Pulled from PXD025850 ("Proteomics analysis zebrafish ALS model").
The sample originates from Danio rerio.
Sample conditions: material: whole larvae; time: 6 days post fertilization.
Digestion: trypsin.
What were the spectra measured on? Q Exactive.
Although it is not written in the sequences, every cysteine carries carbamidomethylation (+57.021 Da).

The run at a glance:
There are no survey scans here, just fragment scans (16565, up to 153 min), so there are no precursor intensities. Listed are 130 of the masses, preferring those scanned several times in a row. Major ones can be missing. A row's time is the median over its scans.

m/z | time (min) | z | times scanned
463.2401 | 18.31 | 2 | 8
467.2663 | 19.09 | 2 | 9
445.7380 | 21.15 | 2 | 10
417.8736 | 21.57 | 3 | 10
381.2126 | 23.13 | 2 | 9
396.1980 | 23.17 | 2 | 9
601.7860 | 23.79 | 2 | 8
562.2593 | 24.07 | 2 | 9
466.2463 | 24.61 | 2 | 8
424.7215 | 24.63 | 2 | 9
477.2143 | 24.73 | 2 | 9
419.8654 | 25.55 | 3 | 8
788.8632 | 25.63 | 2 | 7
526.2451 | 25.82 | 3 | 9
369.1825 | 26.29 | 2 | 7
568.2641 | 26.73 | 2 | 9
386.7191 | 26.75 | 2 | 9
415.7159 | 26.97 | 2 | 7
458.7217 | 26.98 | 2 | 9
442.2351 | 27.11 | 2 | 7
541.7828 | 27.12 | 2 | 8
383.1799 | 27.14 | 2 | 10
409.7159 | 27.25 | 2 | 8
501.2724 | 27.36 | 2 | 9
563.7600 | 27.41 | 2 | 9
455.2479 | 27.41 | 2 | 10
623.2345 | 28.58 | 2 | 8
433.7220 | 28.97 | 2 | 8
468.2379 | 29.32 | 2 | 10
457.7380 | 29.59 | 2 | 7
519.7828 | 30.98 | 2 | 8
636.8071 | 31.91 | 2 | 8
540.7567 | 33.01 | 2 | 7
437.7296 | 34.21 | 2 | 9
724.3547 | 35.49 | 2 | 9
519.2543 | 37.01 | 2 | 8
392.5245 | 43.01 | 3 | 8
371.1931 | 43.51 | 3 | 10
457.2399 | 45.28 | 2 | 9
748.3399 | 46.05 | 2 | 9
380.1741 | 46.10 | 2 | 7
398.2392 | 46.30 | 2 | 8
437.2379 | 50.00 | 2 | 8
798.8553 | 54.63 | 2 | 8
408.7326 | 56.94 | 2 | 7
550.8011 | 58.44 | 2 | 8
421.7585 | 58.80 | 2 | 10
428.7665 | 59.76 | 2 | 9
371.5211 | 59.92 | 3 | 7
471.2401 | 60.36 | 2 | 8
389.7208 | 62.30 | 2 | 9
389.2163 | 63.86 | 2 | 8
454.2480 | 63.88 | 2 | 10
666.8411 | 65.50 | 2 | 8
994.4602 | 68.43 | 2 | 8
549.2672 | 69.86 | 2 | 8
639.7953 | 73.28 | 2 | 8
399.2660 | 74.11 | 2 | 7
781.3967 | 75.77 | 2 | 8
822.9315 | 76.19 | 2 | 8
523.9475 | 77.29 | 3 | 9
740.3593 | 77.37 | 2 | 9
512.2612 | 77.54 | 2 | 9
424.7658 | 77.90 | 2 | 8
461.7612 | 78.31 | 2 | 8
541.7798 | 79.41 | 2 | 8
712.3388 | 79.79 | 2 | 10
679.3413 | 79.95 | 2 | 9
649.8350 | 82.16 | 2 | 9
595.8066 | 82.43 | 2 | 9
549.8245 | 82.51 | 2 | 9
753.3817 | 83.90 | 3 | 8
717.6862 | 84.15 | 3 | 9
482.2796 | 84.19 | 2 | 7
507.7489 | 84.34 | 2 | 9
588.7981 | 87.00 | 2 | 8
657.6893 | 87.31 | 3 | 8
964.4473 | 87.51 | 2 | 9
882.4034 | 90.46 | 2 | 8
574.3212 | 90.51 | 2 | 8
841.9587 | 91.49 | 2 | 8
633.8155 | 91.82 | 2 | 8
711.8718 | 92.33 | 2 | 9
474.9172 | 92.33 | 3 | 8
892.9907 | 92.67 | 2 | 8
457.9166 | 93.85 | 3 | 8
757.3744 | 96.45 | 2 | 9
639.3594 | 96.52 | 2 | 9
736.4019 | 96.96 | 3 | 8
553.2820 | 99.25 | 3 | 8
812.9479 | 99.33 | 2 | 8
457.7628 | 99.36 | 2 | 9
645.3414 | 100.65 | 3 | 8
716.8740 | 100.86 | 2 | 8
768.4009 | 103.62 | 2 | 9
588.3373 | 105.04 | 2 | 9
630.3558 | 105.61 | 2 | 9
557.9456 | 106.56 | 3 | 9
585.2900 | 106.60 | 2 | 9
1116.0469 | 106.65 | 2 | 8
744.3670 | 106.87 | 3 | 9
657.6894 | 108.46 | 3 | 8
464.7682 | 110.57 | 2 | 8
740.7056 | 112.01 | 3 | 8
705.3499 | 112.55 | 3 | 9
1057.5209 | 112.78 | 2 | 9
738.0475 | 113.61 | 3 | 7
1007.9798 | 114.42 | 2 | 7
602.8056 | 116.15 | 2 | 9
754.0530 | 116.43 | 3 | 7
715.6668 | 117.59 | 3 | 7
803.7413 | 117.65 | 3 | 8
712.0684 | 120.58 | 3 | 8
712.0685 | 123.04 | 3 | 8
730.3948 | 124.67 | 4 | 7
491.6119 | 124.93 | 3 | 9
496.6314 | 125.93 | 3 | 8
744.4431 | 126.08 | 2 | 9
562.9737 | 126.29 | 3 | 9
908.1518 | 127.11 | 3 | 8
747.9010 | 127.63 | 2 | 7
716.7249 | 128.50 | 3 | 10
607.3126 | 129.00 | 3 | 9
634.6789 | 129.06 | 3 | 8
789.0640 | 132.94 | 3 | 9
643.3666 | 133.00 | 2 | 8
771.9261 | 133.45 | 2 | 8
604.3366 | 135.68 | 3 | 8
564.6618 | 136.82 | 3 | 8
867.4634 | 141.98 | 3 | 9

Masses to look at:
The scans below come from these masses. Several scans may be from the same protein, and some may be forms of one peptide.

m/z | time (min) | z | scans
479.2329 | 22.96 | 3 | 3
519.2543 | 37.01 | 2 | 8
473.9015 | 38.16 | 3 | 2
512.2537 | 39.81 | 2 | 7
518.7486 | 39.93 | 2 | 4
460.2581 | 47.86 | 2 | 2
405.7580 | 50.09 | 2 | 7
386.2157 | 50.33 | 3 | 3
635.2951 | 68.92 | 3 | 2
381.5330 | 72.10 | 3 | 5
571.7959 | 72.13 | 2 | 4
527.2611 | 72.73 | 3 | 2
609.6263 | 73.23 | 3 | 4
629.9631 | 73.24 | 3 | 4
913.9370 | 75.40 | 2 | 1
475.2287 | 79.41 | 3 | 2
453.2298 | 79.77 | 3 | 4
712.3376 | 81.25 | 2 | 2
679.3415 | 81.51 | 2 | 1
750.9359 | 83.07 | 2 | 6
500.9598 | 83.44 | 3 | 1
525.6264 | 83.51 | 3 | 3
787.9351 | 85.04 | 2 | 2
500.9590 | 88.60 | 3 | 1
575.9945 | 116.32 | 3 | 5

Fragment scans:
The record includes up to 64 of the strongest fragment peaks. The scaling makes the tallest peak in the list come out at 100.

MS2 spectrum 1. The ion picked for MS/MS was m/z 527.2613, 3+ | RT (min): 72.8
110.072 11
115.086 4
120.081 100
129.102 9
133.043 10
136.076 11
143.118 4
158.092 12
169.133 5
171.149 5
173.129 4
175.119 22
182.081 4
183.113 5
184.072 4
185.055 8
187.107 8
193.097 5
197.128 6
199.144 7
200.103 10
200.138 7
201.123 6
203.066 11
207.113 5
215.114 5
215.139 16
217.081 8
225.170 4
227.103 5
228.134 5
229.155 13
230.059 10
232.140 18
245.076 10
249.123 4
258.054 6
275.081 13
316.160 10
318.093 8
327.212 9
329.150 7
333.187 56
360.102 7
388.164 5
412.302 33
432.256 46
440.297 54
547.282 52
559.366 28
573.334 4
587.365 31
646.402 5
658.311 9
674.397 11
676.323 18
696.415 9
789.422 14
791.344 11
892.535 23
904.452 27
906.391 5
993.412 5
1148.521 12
Top hit: RIGIFSDDEDVTGR
Probability: 0.99
Lower-ranked matches: -
Peak assignments:
120.081: imm F
158.092: y1-NH3
173.129: int VT-CO
175.119: y1
183.113: int VT-H2O
185.055: int SD-H2O
201.123: int VT
203.066: int SD
215.114: y2-NH3
217.081: int DE-CO
232.140: y2
245.076: int DE
316.160: y3-NH3
318.093: int SDD
327.212: b3
333.187: y3
360.102: int DDE
412.302: a4
432.256: y4
440.297: b4
547.282: y5
587.365: b5
646.402: a6
658.311: y6-H2O
674.397: b6
676.323: y6
789.422: b7
791.344: y7
904.452: b8
993.412: y9
1148.521: b10

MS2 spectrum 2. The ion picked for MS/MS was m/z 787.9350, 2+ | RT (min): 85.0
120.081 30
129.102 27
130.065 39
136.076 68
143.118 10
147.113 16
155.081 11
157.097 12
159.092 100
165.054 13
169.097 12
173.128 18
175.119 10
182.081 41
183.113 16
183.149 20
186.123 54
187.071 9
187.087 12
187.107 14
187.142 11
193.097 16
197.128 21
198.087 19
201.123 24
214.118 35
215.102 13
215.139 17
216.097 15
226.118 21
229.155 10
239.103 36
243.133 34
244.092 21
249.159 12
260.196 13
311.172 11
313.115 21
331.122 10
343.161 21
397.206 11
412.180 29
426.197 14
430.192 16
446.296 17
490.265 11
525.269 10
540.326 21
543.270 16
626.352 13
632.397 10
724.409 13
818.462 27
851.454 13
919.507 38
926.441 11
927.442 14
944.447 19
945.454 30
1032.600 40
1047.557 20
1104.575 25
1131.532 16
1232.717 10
Top hit: VDQSILTGESVSVIK
Probability: 0.55
Lower-ranked matches: VDQSILTGESVSVLK (0.45)
Peak assignments, assuming the first:
129.102: y1-H2O
147.113: y1
187.107: a2
215.102: b2
260.196: y2
313.115: int DQS-H2O
331.122: int DQS
343.161: b3
412.180: b4-H2O
430.192: b4
446.296: y4
525.269: b5-H2O
632.397: y6
818.462: y8
919.507: y9
926.441: b9-NH3
1032.600: y10
1232.717: y12

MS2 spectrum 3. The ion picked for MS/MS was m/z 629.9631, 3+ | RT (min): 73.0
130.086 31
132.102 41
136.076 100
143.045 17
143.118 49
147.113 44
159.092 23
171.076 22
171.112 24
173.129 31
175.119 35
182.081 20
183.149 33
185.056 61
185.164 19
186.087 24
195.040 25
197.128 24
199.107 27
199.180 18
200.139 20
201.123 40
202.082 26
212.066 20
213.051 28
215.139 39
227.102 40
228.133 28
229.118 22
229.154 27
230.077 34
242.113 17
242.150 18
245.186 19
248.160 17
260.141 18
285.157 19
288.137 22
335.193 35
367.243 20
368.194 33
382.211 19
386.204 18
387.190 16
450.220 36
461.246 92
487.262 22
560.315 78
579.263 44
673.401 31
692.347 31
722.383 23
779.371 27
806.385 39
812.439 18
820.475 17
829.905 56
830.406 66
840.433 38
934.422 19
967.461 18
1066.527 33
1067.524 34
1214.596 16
Top hit: DNPLRPEEMNLEDSTK
Probability: 0.99
Lower-ranked matches: -
Peak assignments:
130.086: y1-NH3
147.113: y1
202.082: a2
212.066: b2-H2O
213.051: b2-NH3
230.077: b2
248.160: y2
335.193: y3
367.243: int PLR
450.220: y4
579.263: y5
692.347: y6
722.383: int PLRPEE
806.385: y7
829.905: y14(2+)
830.406: y14(2+)+i
934.422: b8-NH3

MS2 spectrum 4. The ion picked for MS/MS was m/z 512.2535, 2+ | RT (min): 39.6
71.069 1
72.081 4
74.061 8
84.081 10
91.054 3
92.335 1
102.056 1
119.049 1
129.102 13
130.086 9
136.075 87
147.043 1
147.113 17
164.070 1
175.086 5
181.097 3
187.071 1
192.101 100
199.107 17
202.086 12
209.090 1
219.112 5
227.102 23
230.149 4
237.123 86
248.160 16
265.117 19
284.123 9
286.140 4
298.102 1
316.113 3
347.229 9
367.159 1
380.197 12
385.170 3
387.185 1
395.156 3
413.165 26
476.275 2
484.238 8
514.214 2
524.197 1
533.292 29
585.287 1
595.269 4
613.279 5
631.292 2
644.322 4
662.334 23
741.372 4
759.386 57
Top hit: YTPEGEVTK
Probability: 0.99
Lower-ranked matches: -
Peak assignments:
72.081: imm V
74.061: imm T
84.081: imm K-NH3
102.056: imm E
129.102: y1-H2O
130.086: y1-NH3
136.075: imm Y
147.113: y1
181.097: int TP-H2O
187.071: int EG
199.107: int TP
209.090: int PE-H2O
227.102: int PE
230.149: y2-H2O
237.123: a2
248.160: y2
265.117: b2
284.123: int PEG
286.140: int GEV
298.102: int EGE-H2O
316.113: int EGE
347.229: y3
380.197: y7(2+)
385.170: int TPEG
387.185: int GEVT
413.165: int PEGE
476.275: y4
533.292: y5
613.279: int PEGEVT
644.322: y6-H2O
662.334: y6
741.372: y7-H2O
759.386: y7

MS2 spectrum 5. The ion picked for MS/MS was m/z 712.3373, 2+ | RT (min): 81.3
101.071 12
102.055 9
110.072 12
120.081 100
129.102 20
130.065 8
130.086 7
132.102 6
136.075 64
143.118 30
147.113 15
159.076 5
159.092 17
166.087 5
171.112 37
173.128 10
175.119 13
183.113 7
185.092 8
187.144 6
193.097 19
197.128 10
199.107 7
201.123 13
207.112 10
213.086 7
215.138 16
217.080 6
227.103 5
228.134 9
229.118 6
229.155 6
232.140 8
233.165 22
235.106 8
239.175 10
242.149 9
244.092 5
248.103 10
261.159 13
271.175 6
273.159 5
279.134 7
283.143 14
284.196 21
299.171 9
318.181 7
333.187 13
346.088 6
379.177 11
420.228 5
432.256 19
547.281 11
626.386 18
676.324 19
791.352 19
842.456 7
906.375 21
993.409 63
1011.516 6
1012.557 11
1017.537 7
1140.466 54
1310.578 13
Against scan 1, the neutral mass is about 156.10 Da lighter. The peaks in common include that scan's y1, y2, y3, y4, y5, y6, y7 and y9. Moved by the same mass: scan 1's b3 to 171.112 (b2 here), b4 to 284.196 (b3 here).
Top hit: IGIFSDDEDVTGR
Probability: 0.99
Lower-ranked matches: -
Peak assignments:
102.055: imm E
120.081: imm F
143.118: a2
159.076: int TG
171.112: b2
173.128: int VT-CO
175.119: y1
183.113: int VT-H2O
201.123: int VT
207.112: int FS-CO
232.140: y2
233.165: int IF-CO
235.106: int FS
261.159: int IF
284.196: b3
318.181: int GIF
333.187: y3
432.256: y4
547.281: y5
676.324: y6
791.352: y7
906.375: y8
993.409: y9
1140.466: y10
1310.578: y12

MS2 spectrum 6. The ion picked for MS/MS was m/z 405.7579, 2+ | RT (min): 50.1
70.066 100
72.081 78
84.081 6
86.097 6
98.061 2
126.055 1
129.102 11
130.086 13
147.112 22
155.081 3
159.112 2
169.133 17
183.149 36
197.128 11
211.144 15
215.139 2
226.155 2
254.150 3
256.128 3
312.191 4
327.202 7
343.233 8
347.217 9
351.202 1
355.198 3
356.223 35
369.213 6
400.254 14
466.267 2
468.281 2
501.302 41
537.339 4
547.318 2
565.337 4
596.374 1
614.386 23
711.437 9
Top hit: VPLTGPVK
Probability: 0.98
Lower-ranked matches: -
Peak assignments:
70.066: imm P
72.081: imm V
84.081: imm K-NH3
86.097: imm L/I
129.102: y1-H2O
130.086: y1-NH3
147.112: y1
155.081: int GP
169.133: a2
183.149: int PL-CO
197.128: b2
211.144: int PL
215.139: int LT
254.150: int GPV
256.128: int TGP
312.191: int PLT
343.233: y3
347.217: y7-H2O(2+)
355.198: int TGPV
356.223: y7(2+)
369.213: int PLTG
400.254: y4
466.267: int PLTGP
468.281: b5
501.302: y5
537.339: a6
547.318: b6-H2O
565.337: b6
596.374: y6-H2O
614.386: y6
711.437: y7

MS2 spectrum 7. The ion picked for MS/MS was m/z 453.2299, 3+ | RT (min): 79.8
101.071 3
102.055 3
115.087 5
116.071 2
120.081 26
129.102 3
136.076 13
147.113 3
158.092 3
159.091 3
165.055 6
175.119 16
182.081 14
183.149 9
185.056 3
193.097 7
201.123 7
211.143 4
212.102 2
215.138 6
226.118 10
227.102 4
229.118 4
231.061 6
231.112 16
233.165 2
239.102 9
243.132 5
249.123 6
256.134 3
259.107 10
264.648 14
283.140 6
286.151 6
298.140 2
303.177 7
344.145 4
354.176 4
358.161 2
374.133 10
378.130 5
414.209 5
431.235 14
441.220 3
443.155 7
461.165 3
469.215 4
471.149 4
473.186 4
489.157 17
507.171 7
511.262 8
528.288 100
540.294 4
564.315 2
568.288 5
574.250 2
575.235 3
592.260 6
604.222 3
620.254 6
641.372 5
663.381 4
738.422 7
Top hit: EFDDLPLPQQR
Probability: 0.99
Lower-ranked matches: -
Peak assignments:
101.071: imm Q
102.055: a1
120.081: imm F
158.092: y1-NH3
175.119: y1
183.149: int LP-CO
201.123: int DL-CO
211.143: int LP
226.118: int PQ
229.118: int DL
231.061: int DD
249.123: a2
256.134: y4-NH3(2+)
259.107: b2-H2O
264.648: y4(2+)
286.151: y2-NH3
303.177: y2
344.145: int DDL
354.176: int PQQ
374.133: b3-H2O
378.130: int FDD
414.209: y3-NH3
431.235: y3
489.157: b4-H2O
507.171: b4
511.262: y4-NH3
528.288: y4
564.315: int PLPQQ
592.260: a5
620.254: b5
641.372: y5
738.422: y6

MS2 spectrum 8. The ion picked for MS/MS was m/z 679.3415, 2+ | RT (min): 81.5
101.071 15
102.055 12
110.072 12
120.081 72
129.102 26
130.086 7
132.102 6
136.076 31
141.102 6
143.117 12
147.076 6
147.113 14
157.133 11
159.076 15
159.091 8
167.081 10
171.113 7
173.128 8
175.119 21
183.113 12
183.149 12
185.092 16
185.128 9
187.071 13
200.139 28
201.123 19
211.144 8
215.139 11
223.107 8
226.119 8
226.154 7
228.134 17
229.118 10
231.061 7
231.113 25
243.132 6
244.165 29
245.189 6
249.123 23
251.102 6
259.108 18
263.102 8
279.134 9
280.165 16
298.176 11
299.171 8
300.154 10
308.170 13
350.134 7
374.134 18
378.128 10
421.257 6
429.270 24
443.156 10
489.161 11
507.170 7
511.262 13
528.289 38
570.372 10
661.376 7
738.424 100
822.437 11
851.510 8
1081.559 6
The same neutral mass as scan 7, in a different charge state, but 2 min later. Recurring here: that scan's b4, y1, y4 and y6.
Top hit: EFDDLPLPQQR
Probability: 0.99
Lower-ranked matches: -
Peak assignments:
101.071: imm Q
102.055: a1
120.081: imm F
175.119: y1
249.123: a2
259.108: b2-H2O
374.134: b3-H2O
378.128: int FDD
489.161: b4-H2O
507.170: b4
511.262: y4-NH3
528.289: y4
738.424: y6
851.510: y7
1081.559: y9

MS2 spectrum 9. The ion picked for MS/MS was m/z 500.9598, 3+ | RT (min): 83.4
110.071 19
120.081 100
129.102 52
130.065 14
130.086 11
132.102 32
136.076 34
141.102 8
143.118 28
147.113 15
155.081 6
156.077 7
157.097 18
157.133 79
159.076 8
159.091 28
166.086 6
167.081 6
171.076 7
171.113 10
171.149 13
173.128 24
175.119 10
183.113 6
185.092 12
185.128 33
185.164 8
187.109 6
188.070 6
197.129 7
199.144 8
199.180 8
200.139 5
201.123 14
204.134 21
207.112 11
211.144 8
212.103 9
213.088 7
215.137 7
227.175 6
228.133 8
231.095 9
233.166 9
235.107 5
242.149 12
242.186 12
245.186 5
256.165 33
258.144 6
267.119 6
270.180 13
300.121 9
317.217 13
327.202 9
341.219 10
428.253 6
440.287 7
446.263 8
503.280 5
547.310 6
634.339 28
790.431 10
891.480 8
Top hit: AIGVVVATGVSTEIGK
Probability: 0.99
Lower-ranked matches: -
Peak assignments:
129.102: y1-H2O
130.086: y1-NH3
147.113: y1
157.133: a2
185.128: b2
187.109: y2-NH3
204.134: y2
242.149: b3
256.165: int GVV
258.144: int TGV
270.180: int IGV
317.217: y3
341.219: b4
428.253: y4-H2O
440.287: b5
446.263: y4
547.310: y5
634.339: y6
790.431: y8
891.480: y9

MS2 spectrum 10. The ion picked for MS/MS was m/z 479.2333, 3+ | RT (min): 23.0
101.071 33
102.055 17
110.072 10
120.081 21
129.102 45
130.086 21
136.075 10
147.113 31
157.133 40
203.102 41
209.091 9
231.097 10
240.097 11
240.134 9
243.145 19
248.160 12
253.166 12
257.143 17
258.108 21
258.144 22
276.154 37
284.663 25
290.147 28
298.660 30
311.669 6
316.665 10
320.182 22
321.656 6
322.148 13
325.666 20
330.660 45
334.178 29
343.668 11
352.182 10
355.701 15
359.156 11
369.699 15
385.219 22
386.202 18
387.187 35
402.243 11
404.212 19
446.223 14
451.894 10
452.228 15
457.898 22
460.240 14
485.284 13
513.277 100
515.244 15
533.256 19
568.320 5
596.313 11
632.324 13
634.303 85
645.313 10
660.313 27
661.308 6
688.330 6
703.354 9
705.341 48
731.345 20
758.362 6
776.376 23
Top hit: IRDQM(+15.99)AATEQEK
Probability: 0.99
Lower-ranked matches: -
Peak assignments:
101.071: imm Q
102.055: imm E
129.102: y1-H2O
130.086: y1-NH3
147.113: y1
203.102: int TE-CO
231.097: int TE
240.097: int EQ-H2O
253.166: b2-NH3
257.143: b4(2+)
258.108: int EQ
258.144: y2-H2O
276.154: y2
321.656: b5-H2O(2+)
322.148: b5-NH3(2+)
330.660: b5(2+)
359.156: int TEQ
385.219: b3
386.202: y3-H2O
387.187: y3-NH3
404.212: y3
457.898: precursor-CH4SO(3+)
485.284: a4
513.277: b4
515.244: y4-H2O
533.256: y4
596.313: b5-CH4SO
634.303: y5
660.313: b5
703.354: a6
705.341: y6
731.345: b6
758.362: y7-H2O
776.376: y7

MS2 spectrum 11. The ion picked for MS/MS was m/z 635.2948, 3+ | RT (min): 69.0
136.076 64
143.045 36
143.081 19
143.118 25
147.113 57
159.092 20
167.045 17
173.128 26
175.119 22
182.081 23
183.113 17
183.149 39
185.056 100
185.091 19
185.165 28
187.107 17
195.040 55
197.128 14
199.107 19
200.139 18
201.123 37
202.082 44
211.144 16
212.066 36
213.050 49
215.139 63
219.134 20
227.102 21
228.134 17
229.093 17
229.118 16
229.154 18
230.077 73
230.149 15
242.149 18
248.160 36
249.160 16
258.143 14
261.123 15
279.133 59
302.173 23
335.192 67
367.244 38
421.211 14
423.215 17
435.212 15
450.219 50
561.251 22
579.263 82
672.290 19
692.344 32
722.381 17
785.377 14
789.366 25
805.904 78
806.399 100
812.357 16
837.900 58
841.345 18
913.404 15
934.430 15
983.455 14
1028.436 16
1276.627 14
Relative to scan 3, this peptide measures about 16.00 Da heavier. Shared peaks include scan 3's b2, y1, y2, y3, y4, y5 and y6. Shifted by that mass, divided by the ion's charge: that scan's y14(2+) to 837.900.
Top hit: DNPLRPEEM(+15.99)NLEDSTK
Probability: 0.98
Lower-ranked matches: -
Peak assignments:
147.113: y1
202.082: a2
212.066: b2-H2O
213.050: b2-NH3
230.077: b2
230.149: y2-H2O
248.160: y2
335.192: y3
367.244: int PLR
450.219: y4
561.251: y5-H2O
579.263: y5
692.344: y6
722.381: int PLRPEE
805.904: y14-CH4SO(2+)
806.399: y14-CH4SO(2+)+i
837.900: y14(2+)
934.430: b8-NH3

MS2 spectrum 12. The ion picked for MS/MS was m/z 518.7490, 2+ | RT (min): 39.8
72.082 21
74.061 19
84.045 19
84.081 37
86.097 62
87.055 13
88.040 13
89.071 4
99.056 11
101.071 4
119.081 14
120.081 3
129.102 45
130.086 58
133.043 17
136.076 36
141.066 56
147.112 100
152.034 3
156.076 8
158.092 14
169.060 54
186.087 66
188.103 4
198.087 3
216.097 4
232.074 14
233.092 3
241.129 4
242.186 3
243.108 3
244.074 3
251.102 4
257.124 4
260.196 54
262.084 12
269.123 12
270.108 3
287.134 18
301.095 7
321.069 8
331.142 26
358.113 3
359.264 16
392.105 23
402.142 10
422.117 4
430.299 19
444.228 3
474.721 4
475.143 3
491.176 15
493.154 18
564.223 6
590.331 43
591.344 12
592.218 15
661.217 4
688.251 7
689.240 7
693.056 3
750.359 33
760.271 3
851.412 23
Top hit: ANTCCAVIK
Probability: 0.99
Lower-ranked matches: -
Peak assignments:
72.082: imm V
74.061: imm T
84.081: imm K-NH3
86.097: imm L/I
87.055: imm N
129.102: y1-H2O
130.086: y1-NH3
133.043: imm C(cam)
147.112: y1
158.092: a2
169.060: b2-NH3
186.087: b2
188.103: int NT-CO
198.087: int NT-H2O
216.097: int NT
232.074: int CA
242.186: y2-H2O
244.074: int TC-H2O
260.196: y2
262.084: int TC
269.123: b3-H2O
270.108: b3-NH3
287.134: b3
321.069: int CC
331.142: int CAV
359.264: y3
392.105: int CCA
422.117: int TCC
430.299: y4
444.228: int CAVI
491.176: int CCAV
493.154: int TCCA
590.331: y5
750.359: y6
760.271: b7-NH3
851.412: y7

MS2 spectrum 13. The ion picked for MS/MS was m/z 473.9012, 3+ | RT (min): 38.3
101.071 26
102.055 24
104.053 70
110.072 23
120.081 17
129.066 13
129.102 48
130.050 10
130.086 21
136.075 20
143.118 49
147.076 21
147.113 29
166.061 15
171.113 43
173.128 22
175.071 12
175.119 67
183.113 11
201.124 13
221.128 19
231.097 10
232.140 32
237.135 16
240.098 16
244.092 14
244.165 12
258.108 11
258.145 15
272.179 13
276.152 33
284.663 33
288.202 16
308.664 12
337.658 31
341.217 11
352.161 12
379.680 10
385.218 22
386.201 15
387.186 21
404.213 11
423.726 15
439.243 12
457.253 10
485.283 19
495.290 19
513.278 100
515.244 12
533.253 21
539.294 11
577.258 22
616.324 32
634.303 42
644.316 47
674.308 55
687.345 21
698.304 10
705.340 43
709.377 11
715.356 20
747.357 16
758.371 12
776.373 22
Against scan 10, the neutral mass is about 16.00 Da lighter. Shared peaks include scan 10's b4, y1, y2, y3, y4, y5, y6 and y7. Shifted by that mass: that scan's b5 to 644.316, b6 to 715.356.
Top hit: IRDQMAATEQEK
Probability: 0.99
Lower-ranked matches: -
Peak assignments:
101.071: imm Q
102.055: imm E
104.053: imm M
129.102: y1-H2O
130.086: y1-NH3
147.113: y1
258.145: y2-H2O
276.152: y2
385.218: b3
386.201: y3-H2O
387.186: y3-NH3
404.213: y3
485.283: a4
513.278: b4
515.244: y4-H2O
533.253: y4
616.324: a5
634.303: y5
644.316: b5
705.340: y6
715.356: b6
758.371: y7-H2O
776.373: y7

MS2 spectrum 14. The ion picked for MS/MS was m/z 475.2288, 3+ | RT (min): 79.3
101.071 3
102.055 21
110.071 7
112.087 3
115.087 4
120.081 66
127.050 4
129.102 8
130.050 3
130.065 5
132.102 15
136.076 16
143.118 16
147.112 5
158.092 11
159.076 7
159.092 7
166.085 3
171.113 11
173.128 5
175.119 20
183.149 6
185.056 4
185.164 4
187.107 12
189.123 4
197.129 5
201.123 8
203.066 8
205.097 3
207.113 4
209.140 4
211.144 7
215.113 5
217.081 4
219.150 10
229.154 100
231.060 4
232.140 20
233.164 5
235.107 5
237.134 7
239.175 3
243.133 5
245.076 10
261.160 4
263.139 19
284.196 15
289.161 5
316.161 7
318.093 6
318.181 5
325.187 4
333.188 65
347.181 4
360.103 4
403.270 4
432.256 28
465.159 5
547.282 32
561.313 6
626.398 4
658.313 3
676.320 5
Same neutral mass as scan 5, at another charge, but 2 min earlier. Recurring here: scan 5's b2, b3, y1, y2, y3, y4, y5 and y6.
Top hit: IGIFSDDEDVTGR
Probability: 0.99
Lower-ranked matches: -
Peak assignments:
102.055: imm E
112.087: imm R-NH3
120.081: imm F
143.118: a2
158.092: y1-NH3
159.076: int TG
171.113: b2
173.128: int VT-CO
175.119: y1
185.056: int SD-H2O
201.123: int VT
203.066: int SD
207.113: int FS-CO
215.113: y2-NH3
217.081: int DE-CO
231.060: int DD
232.140: y2
233.164: int IF-CO
235.107: int FS
245.076: int DE
261.160: int IF
284.196: b3
316.161: y3-NH3
318.093: int SDD
318.181: int GIF
333.188: y3
360.103: int DDE
432.256: y4
465.159: int FSDD
547.282: y5
658.313: y6-H2O
676.320: y6

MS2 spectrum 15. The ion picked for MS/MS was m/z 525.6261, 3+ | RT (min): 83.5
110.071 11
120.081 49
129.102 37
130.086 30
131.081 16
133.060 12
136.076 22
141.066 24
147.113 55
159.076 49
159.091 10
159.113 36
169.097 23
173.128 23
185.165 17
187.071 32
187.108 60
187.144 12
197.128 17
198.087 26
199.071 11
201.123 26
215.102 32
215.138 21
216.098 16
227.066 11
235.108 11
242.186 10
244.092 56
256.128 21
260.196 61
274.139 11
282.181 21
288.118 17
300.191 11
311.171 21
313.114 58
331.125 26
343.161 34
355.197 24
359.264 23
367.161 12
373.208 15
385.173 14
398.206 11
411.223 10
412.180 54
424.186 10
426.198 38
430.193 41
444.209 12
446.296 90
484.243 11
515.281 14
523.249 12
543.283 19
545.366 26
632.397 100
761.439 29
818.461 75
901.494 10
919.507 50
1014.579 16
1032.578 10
Top hit: VDQSILTGESVSVIK
Probability: 0.55
Lower-ranked matches: VDQSILTGESVSVLK (0.45)
Peak assignments, assuming the first:
129.102: y1-H2O
130.086: y1-NH3
131.081: int TG-CO
141.066: int TG-H2O
147.113: y1
159.076: int TG
173.128: int SI-CO
187.071: int GE
187.108: a2
198.087: int QS-H2O
201.123: int SI
215.102: b2
215.138: y4-NH3(2+)
216.098: int QS
242.186: y2-H2O
244.092: int DQ
256.128: int SVS-H2O
260.196: y2
274.139: int SVS
282.181: int SVI-H2O
288.118: int TGE
300.191: int SVI
313.114: int DQS-H2O
331.125: int DQS
343.161: b3
359.264: y3
373.208: int SVSV
412.180: b4-H2O
430.193: b4
444.209: int DQSI
446.296: y4
545.366: y5
632.397: y6
761.439: y7
818.461: y8
901.494: y9-H2O
919.507: y9
1014.579: y10-H2O

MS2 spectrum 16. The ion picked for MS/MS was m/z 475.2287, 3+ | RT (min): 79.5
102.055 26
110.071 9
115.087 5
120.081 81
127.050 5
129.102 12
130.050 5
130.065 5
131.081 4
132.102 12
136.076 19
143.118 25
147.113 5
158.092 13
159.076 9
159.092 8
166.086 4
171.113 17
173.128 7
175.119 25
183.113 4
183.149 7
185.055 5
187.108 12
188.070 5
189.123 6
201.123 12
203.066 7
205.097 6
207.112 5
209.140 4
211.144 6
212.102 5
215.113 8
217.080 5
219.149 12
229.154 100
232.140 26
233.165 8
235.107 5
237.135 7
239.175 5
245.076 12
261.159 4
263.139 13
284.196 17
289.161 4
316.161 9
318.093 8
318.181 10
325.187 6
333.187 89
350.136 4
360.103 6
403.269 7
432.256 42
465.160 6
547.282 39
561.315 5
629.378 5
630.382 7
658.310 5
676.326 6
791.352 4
The same precursor as scan 14 and at about the same time. Shared peaks include that scan's b2, b3, y1, y2, y3, y4, y5 and y6.
Top hit: IGIFSDDEDVTGR
Probability: 0.99
Lower-ranked matches: -
Peak assignments:
102.055: imm E
120.081: imm F
131.081: int TG-CO
143.118: a2
158.092: y1-NH3
159.076: int TG
171.113: b2
173.128: int VT-CO
175.119: y1
183.113: int VT-H2O
185.055: int SD-H2O
201.123: int VT
203.066: int SD
207.112: int FS-CO
215.113: y2-NH3
217.080: int DE-CO
232.140: y2
233.165: int IF-CO
235.107: int FS
245.076: int DE
261.159: int IF
284.196: b3
316.161: y3-NH3
318.093: int SDD
318.181: int GIF
333.187: y3
350.136: int FSD
360.103: int DDE
432.256: y4
465.160: int FSDD
547.282: y5
658.310: y6-H2O
676.326: y6
791.352: y7

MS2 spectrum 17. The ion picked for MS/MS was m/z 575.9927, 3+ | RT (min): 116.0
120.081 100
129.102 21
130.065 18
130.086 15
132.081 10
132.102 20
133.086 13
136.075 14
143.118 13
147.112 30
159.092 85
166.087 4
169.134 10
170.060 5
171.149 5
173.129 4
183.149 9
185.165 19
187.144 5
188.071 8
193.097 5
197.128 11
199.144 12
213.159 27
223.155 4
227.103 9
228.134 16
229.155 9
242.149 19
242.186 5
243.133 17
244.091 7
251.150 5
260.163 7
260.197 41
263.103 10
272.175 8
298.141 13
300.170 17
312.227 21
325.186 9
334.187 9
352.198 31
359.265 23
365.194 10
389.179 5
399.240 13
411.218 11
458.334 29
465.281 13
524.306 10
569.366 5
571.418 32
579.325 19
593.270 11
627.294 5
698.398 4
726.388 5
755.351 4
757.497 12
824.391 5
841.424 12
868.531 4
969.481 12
Top hit: LTHLNFDQWIVVLK
Probability: 0.99
Lower-ranked matches: -
Peak assignments:
120.081: imm F
129.102: y1-H2O
130.086: y1-NH3
147.112: y1
159.092: imm W
171.149: int VV-CO
185.165: int IV-CO
187.144: a2
197.128: b2-H2O
199.144: int VV
213.159: int IV
223.155: int HL-CO
228.134: int LN
242.186: y2-H2O
244.091: int DQ
251.150: int HL
260.197: y2
263.103: int FD
272.175: int WI-CO
300.170: int WI
312.227: int IVV
334.187: b3-H2O
352.198: b3
359.265: y3
365.194: int HLN
399.240: int WIV
458.334: y4
465.281: b4
571.418: y5
579.325: b5
698.398: a6
726.388: b6
757.497: y6
824.391: b7-NH3
841.424: b7
868.531: y7-NH3
969.481: b8

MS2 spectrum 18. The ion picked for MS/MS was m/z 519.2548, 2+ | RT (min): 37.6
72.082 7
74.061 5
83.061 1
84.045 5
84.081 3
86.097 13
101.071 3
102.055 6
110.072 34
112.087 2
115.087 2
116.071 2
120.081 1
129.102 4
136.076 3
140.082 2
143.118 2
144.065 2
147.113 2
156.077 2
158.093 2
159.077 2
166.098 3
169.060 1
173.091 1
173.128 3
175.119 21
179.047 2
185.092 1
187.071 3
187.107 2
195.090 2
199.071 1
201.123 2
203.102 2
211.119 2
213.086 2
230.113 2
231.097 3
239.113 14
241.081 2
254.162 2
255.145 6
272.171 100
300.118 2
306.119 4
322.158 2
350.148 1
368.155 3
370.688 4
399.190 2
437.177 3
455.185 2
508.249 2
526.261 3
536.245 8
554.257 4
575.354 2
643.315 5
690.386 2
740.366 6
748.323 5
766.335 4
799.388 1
Top hit: HTESVPDPR
Probability: 0.99
Lower-ranked matches: -
Peak assignments:
72.082: imm V
74.061: imm T
84.045: imm E-H2O
102.055: imm E
110.072: imm H
112.087: imm R-NH3
158.093: y1-NH3
175.119: y1
185.092: int PD-CO
187.107: int SV
203.102: int TE-CO
211.119: a2
213.086: int PD
231.097: int TE
239.113: b2
254.162: y2-H2O
255.145: y2-NH3
272.171: y2
350.148: b3-H2O
368.155: b3
399.190: int SVPD
437.177: b4-H2O
455.185: b4
526.261: a5
536.245: b5-H2O
554.257: b5
748.323: b7-H2O
766.335: b7
799.388: y7

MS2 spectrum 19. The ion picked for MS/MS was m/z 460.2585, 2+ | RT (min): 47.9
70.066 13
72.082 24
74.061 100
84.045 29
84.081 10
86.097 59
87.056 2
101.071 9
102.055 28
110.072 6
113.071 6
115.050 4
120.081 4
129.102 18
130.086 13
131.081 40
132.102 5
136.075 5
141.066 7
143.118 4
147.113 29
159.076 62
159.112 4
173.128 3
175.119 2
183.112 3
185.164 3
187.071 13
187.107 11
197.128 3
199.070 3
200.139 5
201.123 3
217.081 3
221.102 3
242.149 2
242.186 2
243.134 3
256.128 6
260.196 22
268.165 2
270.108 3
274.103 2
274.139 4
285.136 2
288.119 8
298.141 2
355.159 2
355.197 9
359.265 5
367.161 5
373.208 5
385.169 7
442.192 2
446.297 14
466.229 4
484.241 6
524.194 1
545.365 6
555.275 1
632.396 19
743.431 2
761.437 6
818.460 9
Top hit: TGESVSVIK
Probability: 0.95
Lower-ranked matches: -
Peak assignments:
72.082: imm V
74.061: a1
84.045: imm E-H2O
84.081: imm K-NH3
86.097: imm L/I
102.055: imm E
129.102: y1-H2O
130.086: y1-NH3
131.081: a2
141.066: b2-H2O
147.113: y1
159.076: b2
159.112: int SV-CO
187.071: int GE
187.107: int SV
199.070: int ES-H2O
217.081: int ES
242.186: y2-H2O
256.128: int SVS-H2O
260.196: y2
270.108: b3-H2O
274.103: int GES
274.139: int SVS
288.119: b3
359.265: y3
373.208: int SVSV
446.297: y4
545.365: y5
632.396: y6
743.431: y7-H2O
761.437: y7
818.460: y8

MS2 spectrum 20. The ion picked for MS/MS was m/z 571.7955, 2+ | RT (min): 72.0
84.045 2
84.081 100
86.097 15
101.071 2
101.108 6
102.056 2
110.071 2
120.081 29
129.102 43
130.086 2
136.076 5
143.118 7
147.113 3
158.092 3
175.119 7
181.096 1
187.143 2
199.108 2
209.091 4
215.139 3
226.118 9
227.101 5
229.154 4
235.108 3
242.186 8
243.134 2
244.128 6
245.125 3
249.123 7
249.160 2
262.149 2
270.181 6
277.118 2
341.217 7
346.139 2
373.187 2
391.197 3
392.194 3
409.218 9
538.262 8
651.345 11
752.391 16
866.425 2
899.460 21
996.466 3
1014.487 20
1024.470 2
Top hit: KDFTLEFSR
Probability: 0.99
Lower-ranked matches: -
Peak assignments:
84.045: imm E-H2O
84.081: imm K-NH3
86.097: imm L/I
101.108: a1
102.056: imm E
120.081: imm F
158.092: y1-NH3
175.119: y1
187.143: int TL-CO
215.139: int TL
226.118: b2-H2O
227.101: b2-NH3
235.108: int FS
243.134: int LE
244.128: b2
245.125: y2-NH3
249.123: int FT
262.149: y2
277.118: int EF
373.187: b3-H2O
391.197: b3
392.194: y3-NH3
409.218: y3
538.262: y4
651.345: y5
752.391: y6
899.460: y7
1014.487: y8

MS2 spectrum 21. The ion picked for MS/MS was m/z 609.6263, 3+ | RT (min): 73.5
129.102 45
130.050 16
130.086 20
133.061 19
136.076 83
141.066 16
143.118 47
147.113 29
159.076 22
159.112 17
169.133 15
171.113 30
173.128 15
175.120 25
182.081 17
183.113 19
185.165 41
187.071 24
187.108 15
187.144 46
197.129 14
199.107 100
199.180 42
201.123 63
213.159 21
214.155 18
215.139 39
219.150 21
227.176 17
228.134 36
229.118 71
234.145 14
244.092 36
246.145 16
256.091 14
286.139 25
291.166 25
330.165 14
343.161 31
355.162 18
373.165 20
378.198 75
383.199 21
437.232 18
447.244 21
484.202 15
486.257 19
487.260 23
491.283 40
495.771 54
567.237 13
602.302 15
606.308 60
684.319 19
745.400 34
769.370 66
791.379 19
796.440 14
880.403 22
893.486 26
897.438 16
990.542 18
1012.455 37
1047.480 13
Top hit: VEGESVTLDQYDISGSK
Probability: 0.99
Lower-ranked matches: -
Peak assignments:
129.102: y1-H2O
130.086: y1-NH3
136.076: imm Y
147.113: y1
201.123: a2
229.118: b2
234.145: y2
246.145: y5(2+)
286.139: b3
291.166: y3
330.165: int TLD
378.198: y4
484.202: b5-H2O
491.283: y5
606.308: y6
684.319: b7-H2O
769.370: y7
880.403: y8-NH3
897.438: y8
1012.455: y9

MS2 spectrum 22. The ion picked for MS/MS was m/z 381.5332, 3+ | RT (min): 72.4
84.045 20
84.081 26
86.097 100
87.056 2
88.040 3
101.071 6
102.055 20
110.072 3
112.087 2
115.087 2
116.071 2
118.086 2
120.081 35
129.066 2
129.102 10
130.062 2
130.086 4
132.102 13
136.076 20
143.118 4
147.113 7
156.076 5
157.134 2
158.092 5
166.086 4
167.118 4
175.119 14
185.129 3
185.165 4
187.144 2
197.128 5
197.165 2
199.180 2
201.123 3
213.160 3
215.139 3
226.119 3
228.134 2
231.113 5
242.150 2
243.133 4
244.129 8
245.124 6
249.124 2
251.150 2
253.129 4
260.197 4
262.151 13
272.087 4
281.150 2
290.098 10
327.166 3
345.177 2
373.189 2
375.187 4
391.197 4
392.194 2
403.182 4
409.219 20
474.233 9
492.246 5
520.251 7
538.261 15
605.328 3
Same neutral mass as scan 20, at another charge and at about the same time. Shared peaks include that scan's b2, b3, y1, y2, y3 and y4.
Top hit: KDFTLEFSR
Probability: 0.99
Lower-ranked matches: -
Peak assignments:
84.045: imm E-H2O
84.081: imm K-NH3
86.097: imm L/I
88.040: imm D
102.055: imm E
112.087: imm R-NH3
120.081: imm F
158.092: y1-NH3
175.119: y1
187.144: int TL-CO
197.128: int TL-H2O
215.139: int TL
226.119: b2-H2O
231.113: int FT-H2O
243.133: int LE
244.129: b2
245.124: y2-NH3
249.124: int FT
262.151: y2
373.189: b3-H2O
391.197: b3
392.194: y3-NH3
409.219: y3
474.233: b4-H2O
492.246: b4
520.251: y4-H2O
538.261: y4
605.328: b5

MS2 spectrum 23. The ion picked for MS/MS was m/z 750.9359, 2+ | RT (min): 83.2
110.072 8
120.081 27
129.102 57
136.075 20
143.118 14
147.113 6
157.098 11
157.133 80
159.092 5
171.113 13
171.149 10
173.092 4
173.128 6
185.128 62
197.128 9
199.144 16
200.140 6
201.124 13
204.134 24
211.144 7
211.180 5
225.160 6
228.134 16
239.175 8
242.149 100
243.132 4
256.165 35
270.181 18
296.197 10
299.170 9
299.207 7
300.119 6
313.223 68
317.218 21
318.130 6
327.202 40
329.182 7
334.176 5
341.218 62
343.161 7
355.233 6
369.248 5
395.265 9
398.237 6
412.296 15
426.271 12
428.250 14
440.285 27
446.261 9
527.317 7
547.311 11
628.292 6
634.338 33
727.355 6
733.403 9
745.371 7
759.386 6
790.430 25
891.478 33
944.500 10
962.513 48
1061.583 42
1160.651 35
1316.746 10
Same neutral mass as scan 9, at another charge and at about the same time. Recurring here: that scan's y1, y2, y3, y4, y5, y6, y8 and y9.
Top hit: AIGVVVATGVSTEIGK
Probability: 0.99
Lower-ranked matches: -
Peak assignments:
129.102: y1-H2O
143.118: int IG-CO
147.113: y1
157.098: int GV
157.133: a2
171.113: int IG
171.149: int VV-CO
173.092: int AT
185.128: b2
199.144: int VV
204.134: y2
242.149: b3
243.132: int EI
256.165: int GVV
270.181: int IGV
299.207: y3-H2O
300.119: int STE-H2O
313.223: a4
317.218: y3
318.130: int STE
329.182: int VATG
341.218: b4
355.233: int GVVV
369.248: int IGVV
428.250: y4-H2O
440.285: b5
446.261: y4
547.311: y5
634.338: y6
733.403: y7
790.430: y8
891.478: y9
944.500: y10-H2O
962.513: y10
1061.583: y11
1160.651: y12
1316.746: y14

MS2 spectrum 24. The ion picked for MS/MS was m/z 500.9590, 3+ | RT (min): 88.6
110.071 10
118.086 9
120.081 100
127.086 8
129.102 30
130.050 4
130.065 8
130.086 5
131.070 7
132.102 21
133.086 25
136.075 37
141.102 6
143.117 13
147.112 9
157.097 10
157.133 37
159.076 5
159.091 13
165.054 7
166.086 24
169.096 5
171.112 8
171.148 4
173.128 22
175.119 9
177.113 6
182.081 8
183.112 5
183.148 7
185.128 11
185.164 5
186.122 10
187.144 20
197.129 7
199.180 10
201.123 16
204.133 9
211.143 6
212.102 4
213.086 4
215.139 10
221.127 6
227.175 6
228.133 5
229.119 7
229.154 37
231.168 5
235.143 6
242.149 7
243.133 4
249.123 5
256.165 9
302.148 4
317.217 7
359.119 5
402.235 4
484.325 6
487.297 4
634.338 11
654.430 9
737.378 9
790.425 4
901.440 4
The same neutral mass as scan 23, at another charge, but 5 min later. Recurring here: that scan's b2, b3, y1, y2, y3, y6 and y8.
Top hit: AIGVVVATGVSTEIGK
Probability: 0.90
Lower-ranked matches: -
Peak assignments:
129.102: y1-H2O
130.086: y1-NH3
147.112: y1
157.133: a2
185.128: b2
186.122: y2-H2O
204.133: y2
242.149: b3
317.217: y3
634.338: y6
790.425: y8

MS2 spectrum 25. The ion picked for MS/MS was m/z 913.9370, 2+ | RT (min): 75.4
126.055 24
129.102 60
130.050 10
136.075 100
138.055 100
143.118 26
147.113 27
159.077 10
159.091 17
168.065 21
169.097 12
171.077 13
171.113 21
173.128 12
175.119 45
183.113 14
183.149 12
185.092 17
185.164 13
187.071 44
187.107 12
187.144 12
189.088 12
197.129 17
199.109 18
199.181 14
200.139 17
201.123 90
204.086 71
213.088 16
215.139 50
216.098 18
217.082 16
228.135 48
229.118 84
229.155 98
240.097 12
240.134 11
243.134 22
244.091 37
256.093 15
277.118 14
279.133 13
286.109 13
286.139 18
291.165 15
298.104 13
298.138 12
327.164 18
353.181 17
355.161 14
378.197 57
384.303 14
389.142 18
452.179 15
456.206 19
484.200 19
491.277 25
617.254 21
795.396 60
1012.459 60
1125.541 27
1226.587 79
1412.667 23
Same neutral mass as scan 21, in a different charge state, but 2 min later. Shared peaks include that scan's b2, b3, y1, y3, y4, y5 and y9.
Top hit: VEGESVTLDQYDISGSK
Probability: 0.99
Lower-ranked matches: -
Peak assignments:
129.102: y1-H2O
136.075: imm Y
147.113: y1
201.123: a2
229.118: b2
286.139: b3
291.165: y3
378.197: y4
484.200: b5-H2O
491.277: y5
1012.459: y9
1125.541: y10
1226.587: y11

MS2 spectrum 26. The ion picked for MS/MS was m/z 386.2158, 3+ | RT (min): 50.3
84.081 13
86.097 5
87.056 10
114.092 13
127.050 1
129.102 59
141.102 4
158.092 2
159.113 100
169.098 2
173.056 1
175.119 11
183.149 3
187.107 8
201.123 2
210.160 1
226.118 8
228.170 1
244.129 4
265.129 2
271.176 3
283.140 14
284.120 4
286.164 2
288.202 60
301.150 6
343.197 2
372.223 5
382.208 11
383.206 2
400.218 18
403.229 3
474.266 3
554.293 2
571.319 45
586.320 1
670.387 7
Top hit: SVGDKVPADIR
Probability: 0.99
Lower-ranked matches: -
Peak assignments:
84.081: imm K-NH3
86.097: imm L/I
158.092: y1-NH3
159.113: a2
169.098: b2-H2O
173.056: int GD
175.119: y1
187.107: b2
226.118: b3-H2O
228.170: int KV
244.129: b3
271.176: y2-NH3
286.164: y5(2+)
288.202: y2
301.150: int GDK
343.197: int DKV
400.218: int VGDK
403.229: y3
474.266: y4
554.293: y5-NH3
571.319: y5
586.320: b6
670.387: y6

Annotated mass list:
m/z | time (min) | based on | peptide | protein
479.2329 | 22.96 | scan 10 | IRDQM(+15.99)AATEQEK | atp2a1
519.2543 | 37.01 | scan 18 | HTESVPDPR | atp2a1
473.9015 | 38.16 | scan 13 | IRDQMAATEQEK | atp2a1
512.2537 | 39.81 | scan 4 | YTPEGEVTK | atp2a1
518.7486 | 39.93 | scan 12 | ANTCCAVIK | atp2a1
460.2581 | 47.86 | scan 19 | TGESVSVIK | atp2a1
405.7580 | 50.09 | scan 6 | VPLTGPVK | atp2a1
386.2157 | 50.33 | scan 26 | SVGDKVPADIR | atp2a1
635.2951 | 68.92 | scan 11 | DNPLRPEEM(+15.99)NLEDSTK | atp2a1
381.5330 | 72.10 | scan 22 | KDFTLEFSR | atp2a1
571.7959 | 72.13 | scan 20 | KDFTLEFSR | atp2a1
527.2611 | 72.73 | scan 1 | RIGIFSDDEDVTGR | atp2a1
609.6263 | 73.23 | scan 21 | VEGESVTLDQYDISGSK | atp2a1
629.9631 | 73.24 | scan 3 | DNPLRPEEMNLEDSTK | atp2a1
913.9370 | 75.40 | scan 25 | VEGESVTLDQYDISGSK | atp2a1
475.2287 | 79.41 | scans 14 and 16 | IGIFSDDEDVTGR | atp2a1
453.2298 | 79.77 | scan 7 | EFDDLPLPQQR | atp2a1
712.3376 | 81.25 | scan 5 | IGIFSDDEDVTGR | atp2a1
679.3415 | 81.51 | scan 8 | EFDDLPLPQQR | atp2a1
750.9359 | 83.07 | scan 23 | AIGVVVATGVSTEIGK | atp2a1
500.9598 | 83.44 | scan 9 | AIGVVVATGVSTEIGK | atp2a1
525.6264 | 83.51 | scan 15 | VDQSILTGESVSVIK (I or L uncertain) | atp2a1
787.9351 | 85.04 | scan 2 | VDQSILTGESVSVIK (I or L uncertain) | atp2a1
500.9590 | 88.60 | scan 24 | AIGVVVATGVSTEIGK | atp2a1
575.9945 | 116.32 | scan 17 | LTHLNFDQWIVVLK | atp2a1

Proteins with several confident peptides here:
- Scans 1, 2, 3, 4, 5, 6, 7, 8, 9, 10, 11, 12, 13, 14, 15, 16, 17, 18, 19, 20, 21, 22, 23, 24, 25 and 26: 16 peptides of Calcium-transporting ATPase (atp2a1, Q642Z0). These scans cover residues 154-164, 175-198, 219-246, 372-397, 468-476, 481-489, 535-542, 568-583, 638-651, 657-667 and 959-972 of its 994 residues.